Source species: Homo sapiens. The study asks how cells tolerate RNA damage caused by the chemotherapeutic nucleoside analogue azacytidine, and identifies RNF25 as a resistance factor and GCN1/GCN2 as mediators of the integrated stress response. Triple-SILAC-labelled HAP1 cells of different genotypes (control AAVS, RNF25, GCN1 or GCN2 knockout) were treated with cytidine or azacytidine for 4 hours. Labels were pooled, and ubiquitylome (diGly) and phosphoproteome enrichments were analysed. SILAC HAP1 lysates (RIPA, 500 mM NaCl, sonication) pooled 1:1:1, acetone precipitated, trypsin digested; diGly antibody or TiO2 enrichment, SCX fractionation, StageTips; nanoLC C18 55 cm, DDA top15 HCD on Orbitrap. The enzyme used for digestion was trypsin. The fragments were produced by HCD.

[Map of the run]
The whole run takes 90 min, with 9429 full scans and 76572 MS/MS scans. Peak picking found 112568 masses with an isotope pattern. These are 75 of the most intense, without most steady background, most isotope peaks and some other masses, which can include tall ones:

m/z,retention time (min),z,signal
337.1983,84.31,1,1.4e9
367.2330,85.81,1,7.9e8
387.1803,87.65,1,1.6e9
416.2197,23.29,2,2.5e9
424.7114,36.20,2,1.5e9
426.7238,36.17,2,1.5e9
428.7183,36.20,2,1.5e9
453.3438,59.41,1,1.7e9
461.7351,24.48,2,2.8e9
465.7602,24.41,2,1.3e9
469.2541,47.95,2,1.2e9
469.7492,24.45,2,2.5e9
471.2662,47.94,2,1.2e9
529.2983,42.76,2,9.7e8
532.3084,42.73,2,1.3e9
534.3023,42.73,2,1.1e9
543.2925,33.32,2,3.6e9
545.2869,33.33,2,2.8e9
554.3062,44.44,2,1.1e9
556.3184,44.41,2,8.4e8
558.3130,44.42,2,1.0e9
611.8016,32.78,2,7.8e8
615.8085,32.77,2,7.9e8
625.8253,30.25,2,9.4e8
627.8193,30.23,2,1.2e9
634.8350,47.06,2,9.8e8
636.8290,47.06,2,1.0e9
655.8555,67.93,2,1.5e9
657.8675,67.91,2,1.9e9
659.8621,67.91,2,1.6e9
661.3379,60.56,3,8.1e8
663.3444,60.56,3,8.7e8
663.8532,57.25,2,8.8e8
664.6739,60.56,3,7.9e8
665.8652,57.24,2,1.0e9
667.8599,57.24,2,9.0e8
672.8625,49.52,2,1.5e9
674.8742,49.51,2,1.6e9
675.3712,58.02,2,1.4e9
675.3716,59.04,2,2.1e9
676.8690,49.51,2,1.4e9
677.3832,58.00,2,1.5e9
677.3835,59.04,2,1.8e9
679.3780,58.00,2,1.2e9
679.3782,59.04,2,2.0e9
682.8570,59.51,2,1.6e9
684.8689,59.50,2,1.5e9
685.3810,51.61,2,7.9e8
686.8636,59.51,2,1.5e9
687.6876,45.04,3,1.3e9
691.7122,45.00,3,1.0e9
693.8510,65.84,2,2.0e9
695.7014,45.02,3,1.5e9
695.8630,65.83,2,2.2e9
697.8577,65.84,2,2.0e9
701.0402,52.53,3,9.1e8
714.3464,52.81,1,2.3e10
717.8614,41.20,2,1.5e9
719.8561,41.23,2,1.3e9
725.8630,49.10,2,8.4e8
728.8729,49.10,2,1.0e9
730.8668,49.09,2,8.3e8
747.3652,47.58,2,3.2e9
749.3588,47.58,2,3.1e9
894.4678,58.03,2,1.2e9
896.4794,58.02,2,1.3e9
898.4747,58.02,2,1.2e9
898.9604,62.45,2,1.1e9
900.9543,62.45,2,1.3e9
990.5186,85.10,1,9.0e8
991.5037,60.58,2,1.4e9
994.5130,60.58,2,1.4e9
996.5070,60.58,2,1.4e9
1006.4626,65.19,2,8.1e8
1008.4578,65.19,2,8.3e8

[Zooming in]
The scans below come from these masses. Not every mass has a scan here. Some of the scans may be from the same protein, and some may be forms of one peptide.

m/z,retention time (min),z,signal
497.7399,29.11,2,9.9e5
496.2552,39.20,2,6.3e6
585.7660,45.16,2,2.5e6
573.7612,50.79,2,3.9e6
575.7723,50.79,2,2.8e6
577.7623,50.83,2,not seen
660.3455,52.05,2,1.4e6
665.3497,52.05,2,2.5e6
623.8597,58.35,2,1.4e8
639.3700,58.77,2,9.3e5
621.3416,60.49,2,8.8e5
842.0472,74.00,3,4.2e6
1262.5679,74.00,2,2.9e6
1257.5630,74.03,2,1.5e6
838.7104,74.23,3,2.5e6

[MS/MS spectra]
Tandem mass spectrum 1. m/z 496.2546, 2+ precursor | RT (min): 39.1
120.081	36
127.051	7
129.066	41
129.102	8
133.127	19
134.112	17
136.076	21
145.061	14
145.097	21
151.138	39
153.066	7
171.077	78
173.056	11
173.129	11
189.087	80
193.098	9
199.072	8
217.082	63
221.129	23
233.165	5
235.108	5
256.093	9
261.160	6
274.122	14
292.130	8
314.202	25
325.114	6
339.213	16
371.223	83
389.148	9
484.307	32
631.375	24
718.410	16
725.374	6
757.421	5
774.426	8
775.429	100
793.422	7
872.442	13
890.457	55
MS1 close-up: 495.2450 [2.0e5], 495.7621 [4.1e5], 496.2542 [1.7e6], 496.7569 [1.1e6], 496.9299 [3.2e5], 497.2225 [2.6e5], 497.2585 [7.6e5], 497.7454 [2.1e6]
Assignments: 120.081 = immonium F, 127.051 = int GS-H2O, 133.127 = y1-H2O, 134.112 = y1-NH3, 136.076 = immonium Y, 145.061 = int GS, 151.138 = y1, 173.056 = int DG, 189.087 = a2, 199.072 = b2-H2O, 217.082 = b2, 233.165 = int FI-CO, 235.108 = int SF, 256.093 = b3-H2O, 261.160 = int FI, 292.130 = int GSF, 314.202 = y2, 371.223 = y3, 484.307 = y4, 631.375 = y5, 718.410 = y6, 757.421 = y7-H2O, 775.429 = y7, 872.442 = y8-H2O, 890.457 = y8
Leading candidate: TDGSFIGYK(+4.03), 99%
From: RAC-gamma serine/threonine-protein kinase (AKT3, Q9Y243)

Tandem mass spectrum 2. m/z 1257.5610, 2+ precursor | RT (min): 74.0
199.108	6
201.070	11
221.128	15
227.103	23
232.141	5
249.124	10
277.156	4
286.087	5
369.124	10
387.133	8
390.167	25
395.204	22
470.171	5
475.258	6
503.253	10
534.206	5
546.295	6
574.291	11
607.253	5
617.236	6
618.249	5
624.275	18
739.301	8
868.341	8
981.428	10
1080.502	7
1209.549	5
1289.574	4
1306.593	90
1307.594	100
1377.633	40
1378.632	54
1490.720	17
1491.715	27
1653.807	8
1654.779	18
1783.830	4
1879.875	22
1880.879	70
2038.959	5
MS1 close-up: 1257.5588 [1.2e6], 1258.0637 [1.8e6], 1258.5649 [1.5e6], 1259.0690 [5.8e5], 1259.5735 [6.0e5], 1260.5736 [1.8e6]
Assignments: 199.108 = int TP, 221.128 = a2, 227.103 = int PE, 232.141 = y2, 249.124 = b2, 277.156 = int YL, 286.087 = int C[+125.0477]G, 369.124 = int C[+125.0477]GT-H2O, 387.133 = int C[+125.0477]GT, 390.167 = int PEY, 395.204 = y3, 503.253 = int PEYL, 534.206 = b4, 574.291 = int PEYLA, 607.253 = y5-NH3, 617.236 = b5-H2O, 624.275 = y5, 739.301 = y6, 868.341 = y7, 981.428 = y8, 1080.502 = y9, 1209.549 = y10, 1289.574 = y11-NH3, 1306.593 = y11, 1307.594 = y11 isotope, 1377.633 = y12, 1378.632 = y12 isotope, 1490.720 = y13, 1491.715 = y13 isotope, 1879.875 = y16
Leading candidate: TFC[+125.0477]GTPEYLAPEVLEDNDYGR, 90%
From: RAC-gamma serine/threonine-protein kinase (AKT3, Q9Y243) (or a close relative)

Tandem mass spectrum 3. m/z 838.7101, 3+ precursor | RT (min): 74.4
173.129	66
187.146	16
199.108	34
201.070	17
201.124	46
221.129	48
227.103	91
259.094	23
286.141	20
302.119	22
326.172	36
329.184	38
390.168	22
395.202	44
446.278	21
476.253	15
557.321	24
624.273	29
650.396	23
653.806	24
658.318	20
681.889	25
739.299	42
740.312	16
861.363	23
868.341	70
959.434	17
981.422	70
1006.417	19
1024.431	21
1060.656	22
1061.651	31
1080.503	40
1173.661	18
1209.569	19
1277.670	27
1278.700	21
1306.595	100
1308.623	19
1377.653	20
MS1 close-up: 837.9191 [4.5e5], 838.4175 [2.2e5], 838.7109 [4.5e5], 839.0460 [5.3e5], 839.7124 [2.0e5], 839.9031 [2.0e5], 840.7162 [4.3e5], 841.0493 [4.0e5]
Same neutral mass as scan 2, at another charge and at about the same time. Shared peaks include scan 2's y3, y5, y6, y7, y8, y9, y11 and y12.
Assignments: 221.129 = a2, 326.172 = int PEV, 390.168 = int PEY, 395.202 = y3, 624.273 = y5, 653.806 = y11^2, 739.299 = y6, 868.341 = y7, 981.422 = y8, 1006.417 = b8-H2O, 1080.503 = y9, 1306.595 = y11, 1377.653 = y12
Leading candidate: TFC[+125.0477]GTPEYLAPEVLEDNDYGR, 90%
From: RAC-gamma serine/threonine-protein kinase (AKT3, Q9Y243) (or a close relative)

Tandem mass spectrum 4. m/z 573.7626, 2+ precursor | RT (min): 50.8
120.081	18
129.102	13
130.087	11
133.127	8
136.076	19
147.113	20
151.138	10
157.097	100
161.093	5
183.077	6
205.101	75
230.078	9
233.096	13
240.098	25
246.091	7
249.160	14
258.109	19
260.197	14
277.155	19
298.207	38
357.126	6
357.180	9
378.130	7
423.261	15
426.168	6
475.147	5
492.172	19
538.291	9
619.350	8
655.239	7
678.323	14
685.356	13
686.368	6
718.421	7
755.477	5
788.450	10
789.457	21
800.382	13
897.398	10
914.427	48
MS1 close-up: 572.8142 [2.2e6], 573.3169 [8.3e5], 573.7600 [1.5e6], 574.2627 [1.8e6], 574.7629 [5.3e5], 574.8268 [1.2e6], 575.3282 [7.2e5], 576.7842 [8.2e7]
Assignments: 120.081 = immonium F, 129.102 = y1-H2O, 130.087 = y1-NH3, 136.076 = immonium Y, 147.113 = y1, 205.101 = a2, 230.078 = int ND, 233.096 = b2, 246.091 = int MN, 249.160 = int YL-CO, 260.197 = y2, 277.155 = int YL, 378.130 = int DFD, 423.261 = y3, 426.168 = int FDY, 492.172 = int NDFD, 538.291 = y4, 685.356 = y5, 800.382 = y6, 897.398 = y7-NH3, 914.427 = y7
Leading candidate: TMNDFDYLK, 99%
From: RAC-gamma serine/threonine-protein kinase (AKT3, Q9Y243) (or a close relative)

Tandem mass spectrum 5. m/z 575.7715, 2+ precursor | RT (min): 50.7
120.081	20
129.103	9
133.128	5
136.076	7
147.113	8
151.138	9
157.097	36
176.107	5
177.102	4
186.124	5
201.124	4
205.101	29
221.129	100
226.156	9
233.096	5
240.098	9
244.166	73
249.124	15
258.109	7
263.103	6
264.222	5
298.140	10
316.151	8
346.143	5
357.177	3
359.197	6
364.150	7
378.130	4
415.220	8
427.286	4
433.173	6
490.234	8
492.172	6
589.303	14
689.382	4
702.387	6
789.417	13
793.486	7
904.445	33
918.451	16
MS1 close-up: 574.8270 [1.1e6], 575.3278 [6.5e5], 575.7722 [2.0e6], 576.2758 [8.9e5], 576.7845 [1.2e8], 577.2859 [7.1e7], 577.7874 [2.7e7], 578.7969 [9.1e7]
Against scan 4, the neutral mass is about 4.02 Da heavier. The peaks in common include that scan's b2. Shifted by that mass: that scan's y2 to 264.222, y3 to 427.286, y5 to 689.382, y7 to 918.451.
Assignments: 120.081 = immonium F, 133.128 = y1-H2O, 136.076 = immonium Y, 151.138 = y1, 205.101 = a2, 233.096 = b2, 264.222 = y2, 427.286 = y3, 689.382 = y5, 918.451 = y7
Leading candidate: TMNDFDYLK(+4.03), 80%
From: RAC-gamma serine/threonine-protein kinase (AKT3, Q9Y243) (or a close relative), if the peptide is right

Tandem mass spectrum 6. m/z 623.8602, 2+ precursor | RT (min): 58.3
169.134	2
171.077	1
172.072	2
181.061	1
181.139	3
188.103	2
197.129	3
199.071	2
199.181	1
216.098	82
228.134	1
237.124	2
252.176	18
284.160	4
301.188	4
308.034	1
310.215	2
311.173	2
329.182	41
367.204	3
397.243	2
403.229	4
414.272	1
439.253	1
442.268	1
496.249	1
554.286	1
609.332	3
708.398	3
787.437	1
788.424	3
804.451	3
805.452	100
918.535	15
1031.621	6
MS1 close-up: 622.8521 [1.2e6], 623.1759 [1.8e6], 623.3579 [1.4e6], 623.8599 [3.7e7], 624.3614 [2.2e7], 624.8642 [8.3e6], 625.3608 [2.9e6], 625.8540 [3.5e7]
Assignments: 169.134 = int PV-CO, 181.139 = y1, 188.103 = a2, 197.129 = int PV, 199.071 = b2-NH3, 216.098 = b2, 228.134 = int NI, 252.176 = y2, 301.188 = a3, 310.215 = int IPV, 311.173 = b3-H2O, 329.182 = b3, 367.204 = y3, 403.229 = y7^2, 414.272 = a4, 439.253 = int PVIE, 442.268 = b4, 496.249 = y4, 554.286 = int PVIED, 609.332 = y5, 708.398 = y6, 787.437 = y7-H2O, 788.424 = y7-NH3, 805.452 = y7, 918.535 = y8, 1031.621 = y9
Leading candidate: TNIIPVIEDAR(+6.02), 80% / TNIIPVLEDAR(+6.02), 20%
From: rRNA 2'-O-methyltransferase fibrillarin (FBL, P22087) (or a close relative)

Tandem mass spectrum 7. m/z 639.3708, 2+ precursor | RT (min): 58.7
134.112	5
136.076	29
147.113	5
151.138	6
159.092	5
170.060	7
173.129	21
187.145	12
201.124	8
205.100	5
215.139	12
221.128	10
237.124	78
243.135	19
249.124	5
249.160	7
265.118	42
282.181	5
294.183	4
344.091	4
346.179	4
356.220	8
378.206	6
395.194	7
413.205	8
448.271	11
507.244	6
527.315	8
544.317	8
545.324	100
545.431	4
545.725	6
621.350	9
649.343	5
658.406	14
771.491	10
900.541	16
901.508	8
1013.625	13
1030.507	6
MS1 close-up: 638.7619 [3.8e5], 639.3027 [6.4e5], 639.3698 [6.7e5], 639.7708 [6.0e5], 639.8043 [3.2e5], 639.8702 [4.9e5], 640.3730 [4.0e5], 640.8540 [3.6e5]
Assignments: 134.112 = y1-NH3, 136.076 = immonium Y, 151.138 = y1, 215.139 = int IE-CO, 237.124 = a2, 243.135 = int IE, 265.118 = b2, 356.220 = int IEL, 378.206 = b3, 395.194 = int PPAE, 448.271 = y4, 507.244 = b4, 527.315 = y5-H2O, 545.324 = y5, 658.406 = y6, 771.491 = y7, 900.541 = y8, 1013.625 = y9
Leading candidate: TYIELLPPAEK(+4.03), 99%
From: Sorbin and SH3 domain-containing protein 1 (SORBS1, Q9BX66)

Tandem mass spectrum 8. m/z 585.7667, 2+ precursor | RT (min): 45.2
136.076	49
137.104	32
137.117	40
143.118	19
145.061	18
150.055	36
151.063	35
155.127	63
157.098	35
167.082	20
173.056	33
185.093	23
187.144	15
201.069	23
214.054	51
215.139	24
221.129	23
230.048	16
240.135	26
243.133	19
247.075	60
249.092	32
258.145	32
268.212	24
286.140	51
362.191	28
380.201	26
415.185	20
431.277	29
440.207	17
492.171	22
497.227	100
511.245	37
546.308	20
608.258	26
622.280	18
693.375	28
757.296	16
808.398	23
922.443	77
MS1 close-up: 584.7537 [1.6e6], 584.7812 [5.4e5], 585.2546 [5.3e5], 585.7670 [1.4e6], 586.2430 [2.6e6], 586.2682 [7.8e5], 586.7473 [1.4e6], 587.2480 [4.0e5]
Assignments: 136.076 = immonium Y, 137.117 = y1-H2O, 155.127 = y1, 185.093 = b2-CH4SO, 249.092 = b2, 268.212 = y2, 431.277 = y3, 546.308 = y4, 693.375 = y5, 808.398 = y6, 922.443 = y7
Leading candidate: TM(+15.99)NDFDYLK(+8.01), 99%
From: RAC-gamma serine/threonine-protein kinase (AKT3, Q9Y243) (or a close relative)

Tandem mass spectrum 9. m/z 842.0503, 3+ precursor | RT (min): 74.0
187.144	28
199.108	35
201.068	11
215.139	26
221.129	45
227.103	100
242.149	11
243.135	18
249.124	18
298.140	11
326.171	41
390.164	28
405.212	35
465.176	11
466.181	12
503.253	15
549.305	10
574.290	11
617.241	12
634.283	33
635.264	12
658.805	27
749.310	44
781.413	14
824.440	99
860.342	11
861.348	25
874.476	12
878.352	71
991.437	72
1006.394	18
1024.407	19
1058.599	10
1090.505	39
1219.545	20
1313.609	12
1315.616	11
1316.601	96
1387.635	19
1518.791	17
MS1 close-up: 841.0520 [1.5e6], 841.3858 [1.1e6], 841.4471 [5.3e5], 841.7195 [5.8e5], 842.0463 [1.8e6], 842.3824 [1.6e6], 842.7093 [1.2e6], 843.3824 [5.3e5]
Relative to scan 3, this peptide measures about 10.02 Da heavier. Shifted by that mass: scan 3's y3 to 405.212, y5 to 634.283, y6 to 749.310, y7 to 878.352, y8 to 991.437.
Assignments: 199.108 = int TP, 215.139 = int LE-CO, 221.129 = a2, 227.103 = int PE, 242.149 = y2, 243.135 = int LE, 249.124 = b2, 298.140 = int APE, 326.171 = int PEV, 390.164 = int PEY, 405.212 = y3, 503.253 = int PEYL, 574.290 = int PEYLA, 617.241 = b5-H2O, 634.283 = y5, 658.805 = y11^2, 749.310 = y6, 860.342 = y7-H2O, 861.348 = b7, 878.352 = y7, 991.437 = y8, 1006.394 = b8-H2O, 1024.407 = b8, 1090.505 = y9, 1219.545 = y10, 1316.601 = y11, 1387.635 = y12
Leading candidate: TFC[+125.0477]GTPEYLAPEVLEDNDYGR[+10.0083], 90%
From: RAC-gamma serine/threonine-protein kinase (AKT3, Q9Y243) (or a close relative)

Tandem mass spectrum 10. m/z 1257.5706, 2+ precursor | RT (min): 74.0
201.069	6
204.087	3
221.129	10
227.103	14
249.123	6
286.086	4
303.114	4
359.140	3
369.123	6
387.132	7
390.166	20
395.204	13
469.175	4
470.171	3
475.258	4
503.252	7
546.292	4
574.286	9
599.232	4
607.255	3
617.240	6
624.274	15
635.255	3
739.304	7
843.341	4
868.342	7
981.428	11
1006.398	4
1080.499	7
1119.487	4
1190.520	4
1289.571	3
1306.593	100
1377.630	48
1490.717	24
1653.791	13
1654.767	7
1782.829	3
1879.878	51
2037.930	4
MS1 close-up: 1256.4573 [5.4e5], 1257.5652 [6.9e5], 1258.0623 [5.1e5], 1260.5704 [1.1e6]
The same neutral mass as scan 3, in a different charge state and at about the same time. The peaks in common include scan 3's y3, y5, y6, y7, y8, y9, y11 and y12.
Assignments: 221.129 = a2, 227.103 = int PE, 249.123 = b2, 286.086 = int C[+125.0477]G, 369.123 = int C[+125.0477]GT-H2O, 387.132 = int C[+125.0477]GT, 390.166 = int PEY, 395.204 = y3, 503.252 = int PEYL, 574.286 = int PEYLA, 607.255 = y5-NH3, 617.240 = b5-H2O, 624.274 = y5, 635.255 = b5, 739.304 = y6, 843.341 = b7-H2O, 868.342 = y7, 981.428 = y8, 1006.398 = b8-H2O, 1080.499 = y9, 1119.487 = b9-H2O, 1190.520 = b10-H2O, 1289.571 = y11-NH3, 1306.593 = y11, 1377.630 = y12, 1490.717 = y13, 1653.791 = y14, 1782.829 = y15, 1879.878 = y16, 2037.930 = y18
Leading candidate: TFC[+125.0477]GTPEYLAPEVLEDNDYGR, 90%
From: RAC-gamma serine/threonine-protein kinase (AKT3, Q9Y243) (or a close relative)

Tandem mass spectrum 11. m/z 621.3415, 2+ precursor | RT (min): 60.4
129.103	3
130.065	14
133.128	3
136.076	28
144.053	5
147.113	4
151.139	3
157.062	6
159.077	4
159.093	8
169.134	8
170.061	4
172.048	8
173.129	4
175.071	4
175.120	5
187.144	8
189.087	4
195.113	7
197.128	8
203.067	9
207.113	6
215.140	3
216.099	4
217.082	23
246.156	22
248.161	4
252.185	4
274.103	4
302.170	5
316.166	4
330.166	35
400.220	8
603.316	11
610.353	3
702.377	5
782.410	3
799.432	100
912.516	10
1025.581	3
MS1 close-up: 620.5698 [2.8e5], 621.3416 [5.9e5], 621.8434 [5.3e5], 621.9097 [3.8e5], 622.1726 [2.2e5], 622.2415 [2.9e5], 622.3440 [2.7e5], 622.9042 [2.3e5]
Assignments: 169.134 = int PV-CO, 175.120 = y1, 189.087 = a2, 197.128 = int PV, 217.082 = b2, 246.156 = y2, 302.170 = a3, 330.166 = b3, 400.220 = y7^2, 603.316 = y5, 702.377 = y6, 782.410 = y7-NH3, 799.432 = y7, 912.516 = y8
Leading candidate: TN(+0.98)IIPVIEDAR, 80% / TN(+0.98)IIPVLEDAR, 20%
From: rRNA 2'-O-methyltransferase fibrillarin (FBL, P22087) (or a close relative)

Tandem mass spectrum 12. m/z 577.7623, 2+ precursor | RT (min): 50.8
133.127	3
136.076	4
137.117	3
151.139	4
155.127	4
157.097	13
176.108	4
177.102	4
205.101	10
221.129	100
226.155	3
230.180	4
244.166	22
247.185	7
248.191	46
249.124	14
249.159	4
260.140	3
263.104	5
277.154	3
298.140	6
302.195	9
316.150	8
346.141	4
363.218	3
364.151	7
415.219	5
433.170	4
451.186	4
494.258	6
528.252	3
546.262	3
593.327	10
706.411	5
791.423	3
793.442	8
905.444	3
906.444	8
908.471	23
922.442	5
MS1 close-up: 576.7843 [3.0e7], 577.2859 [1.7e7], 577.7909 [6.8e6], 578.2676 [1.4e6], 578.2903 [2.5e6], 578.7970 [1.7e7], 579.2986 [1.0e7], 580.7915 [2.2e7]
Assignments: no ion series assigned
Leading candidate: unassigned

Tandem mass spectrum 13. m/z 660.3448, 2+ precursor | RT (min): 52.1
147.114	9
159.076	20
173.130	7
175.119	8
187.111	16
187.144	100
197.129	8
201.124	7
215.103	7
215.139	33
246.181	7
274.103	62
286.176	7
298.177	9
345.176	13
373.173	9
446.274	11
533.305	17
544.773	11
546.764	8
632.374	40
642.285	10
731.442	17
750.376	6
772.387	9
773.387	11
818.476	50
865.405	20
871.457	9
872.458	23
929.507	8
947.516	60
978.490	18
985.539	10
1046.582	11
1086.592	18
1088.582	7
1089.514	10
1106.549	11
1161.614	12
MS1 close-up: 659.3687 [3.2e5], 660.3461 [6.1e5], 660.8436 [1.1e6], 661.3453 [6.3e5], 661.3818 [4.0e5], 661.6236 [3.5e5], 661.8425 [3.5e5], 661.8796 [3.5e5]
Assignments: 159.076 = b2, 175.119 = y1, 215.103 = int DV, 274.103 = b3, 286.176 = int SVV, 345.176 = a4, 373.173 = b4, 446.274 = y4, 533.305 = y5, 632.374 = y6, 731.442 = y7, 818.476 = y8, 929.507 = y9-H2O, 947.516 = y9, 1046.582 = y10, 1161.614 = y11
Leading candidate: SADVESVVSGTLR, 99%
From: Delta-1-pyrroline-5-carboxylate dehydrogenase, mitochondrial (ALDH4A1, P30038)
Further peaks fit a co-eluting peptide: TLQLDNNFEVK [z=2] - 147.114 = y1, 215.139 = b2, 246.181 = y2, 750.376 = y6, 865.405 = y7, 978.490 = y8, 1106.549 = y9

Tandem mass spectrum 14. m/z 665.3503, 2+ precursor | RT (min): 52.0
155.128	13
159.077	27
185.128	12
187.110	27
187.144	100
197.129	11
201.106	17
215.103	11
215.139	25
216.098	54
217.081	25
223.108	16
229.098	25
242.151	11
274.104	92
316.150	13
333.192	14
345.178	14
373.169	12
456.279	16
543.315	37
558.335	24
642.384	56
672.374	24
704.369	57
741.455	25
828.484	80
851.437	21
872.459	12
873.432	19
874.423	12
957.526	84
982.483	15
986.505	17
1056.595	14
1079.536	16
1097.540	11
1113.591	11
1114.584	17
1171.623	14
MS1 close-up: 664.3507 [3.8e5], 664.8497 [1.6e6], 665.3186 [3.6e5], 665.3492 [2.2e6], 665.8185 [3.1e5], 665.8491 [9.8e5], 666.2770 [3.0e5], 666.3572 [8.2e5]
Relative to scan 13, the neutral mass is about 10.01 Da heavier. Recurring here: scan 13's b2, b3 and b4. Shifted by that mass: scan 13's y1 to 185.128, y4 to 456.279, y5 to 543.315, y6 to 642.384, y7 to 741.455.
Assignments: 159.077 = b2, 185.128 = y1, 187.110 = int SV, 187.144 = int TL-CO, 197.129 = int TL-H2O, 215.103 = int DV, 215.139 = int TL, 217.081 = int ES, 274.104 = b3, 316.150 = int VES, 345.178 = a4, 373.169 = b4, 456.279 = y4, 543.315 = y5, 642.384 = y6, 741.455 = y7, 828.484 = y8, 874.423 = b9, 957.526 = y9, 1056.595 = y10, 1171.623 = y11
Leading candidate: SADVESVVSGTLR(+10.01), 99%
From: Delta-1-pyrroline-5-carboxylate dehydrogenase, mitochondrial (ALDH4A1, P30038)

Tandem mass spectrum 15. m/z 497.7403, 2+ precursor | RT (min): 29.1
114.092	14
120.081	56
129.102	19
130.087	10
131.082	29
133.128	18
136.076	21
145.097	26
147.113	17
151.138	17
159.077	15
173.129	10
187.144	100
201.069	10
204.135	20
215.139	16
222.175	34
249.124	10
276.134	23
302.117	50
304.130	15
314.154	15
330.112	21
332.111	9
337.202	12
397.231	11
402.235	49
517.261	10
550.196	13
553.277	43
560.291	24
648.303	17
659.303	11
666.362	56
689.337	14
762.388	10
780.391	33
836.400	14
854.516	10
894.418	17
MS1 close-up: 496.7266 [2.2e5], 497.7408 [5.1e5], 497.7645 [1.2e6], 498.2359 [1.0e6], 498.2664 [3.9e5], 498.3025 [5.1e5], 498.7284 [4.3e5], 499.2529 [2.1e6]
Assignments: 120.081 = immonium F, 131.082 = a2, 136.076 = immonium Y, 159.077 = b2, 397.231 = y4, 560.291 = y5, 689.337 = y6, 836.400 = y7
Leading candidate: SAFEYGGQK(+8.01), 80%
From: Delta-1-pyrroline-5-carboxylate dehydrogenase, mitochondrial (ALDH4A1, P30038), if the peptide is right

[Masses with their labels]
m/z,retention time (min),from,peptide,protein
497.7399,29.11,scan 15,SAFEYGGQK(+8.01) (uncertain),"ALDH4A1, if the peptide is right"
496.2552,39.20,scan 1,TDGSFIGYK(+4.03),AKT3
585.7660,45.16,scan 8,TM(+15.99)NDFDYLK(+8.01),AKT3 (or a close relative)
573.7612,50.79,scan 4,TMNDFDYLK,AKT3 (or a close relative)
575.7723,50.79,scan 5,TMNDFDYLK(+4.03) (uncertain),"AKT3 (or a close relative), if the peptide is right"
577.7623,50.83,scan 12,no label,-
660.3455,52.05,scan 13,SADVESVVSGTLR,ALDH4A1
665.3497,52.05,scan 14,SADVESVVSGTLR(+10.01),ALDH4A1
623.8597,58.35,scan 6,TNIIPVIEDAR(+6.02) (I or L uncertain),FBL (or a close relative)
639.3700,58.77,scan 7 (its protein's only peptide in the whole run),TYIELLPPAEK(+4.03),SORBS1 (rests on one peptide)
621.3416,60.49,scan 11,TN(+0.98)IIPVIEDAR (I or L uncertain),FBL (or a close relative)
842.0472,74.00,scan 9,TFC[+125.0477]GTPEYLAPEVLEDNDYGR[+10.0083],AKT3 (or a close relative)
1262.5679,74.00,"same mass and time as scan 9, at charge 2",TFC[+125.0477]GTPEYLAPEVLEDNDYGR[+10.0083],AKT3 (or a close relative)
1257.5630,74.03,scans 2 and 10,TFC[+125.0477]GTPEYLAPEVLEDNDYGR,AKT3 (or a close relative)
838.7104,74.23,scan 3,TFC[+125.0477]GTPEYLAPEVLEDNDYGR,AKT3 (or a close relative)

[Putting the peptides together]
- Scans 1, 2, 3, 4, 8, 9 and 10: 3 peptides of RAC-gamma serine/threonine-protein kinase (AKT3, Q9Y243). These scans cover residues 31-39, 144-152 and 305-325 of its 479 residues. 2 of the peptides could also come from a close relative. Scan 5 may belong here too.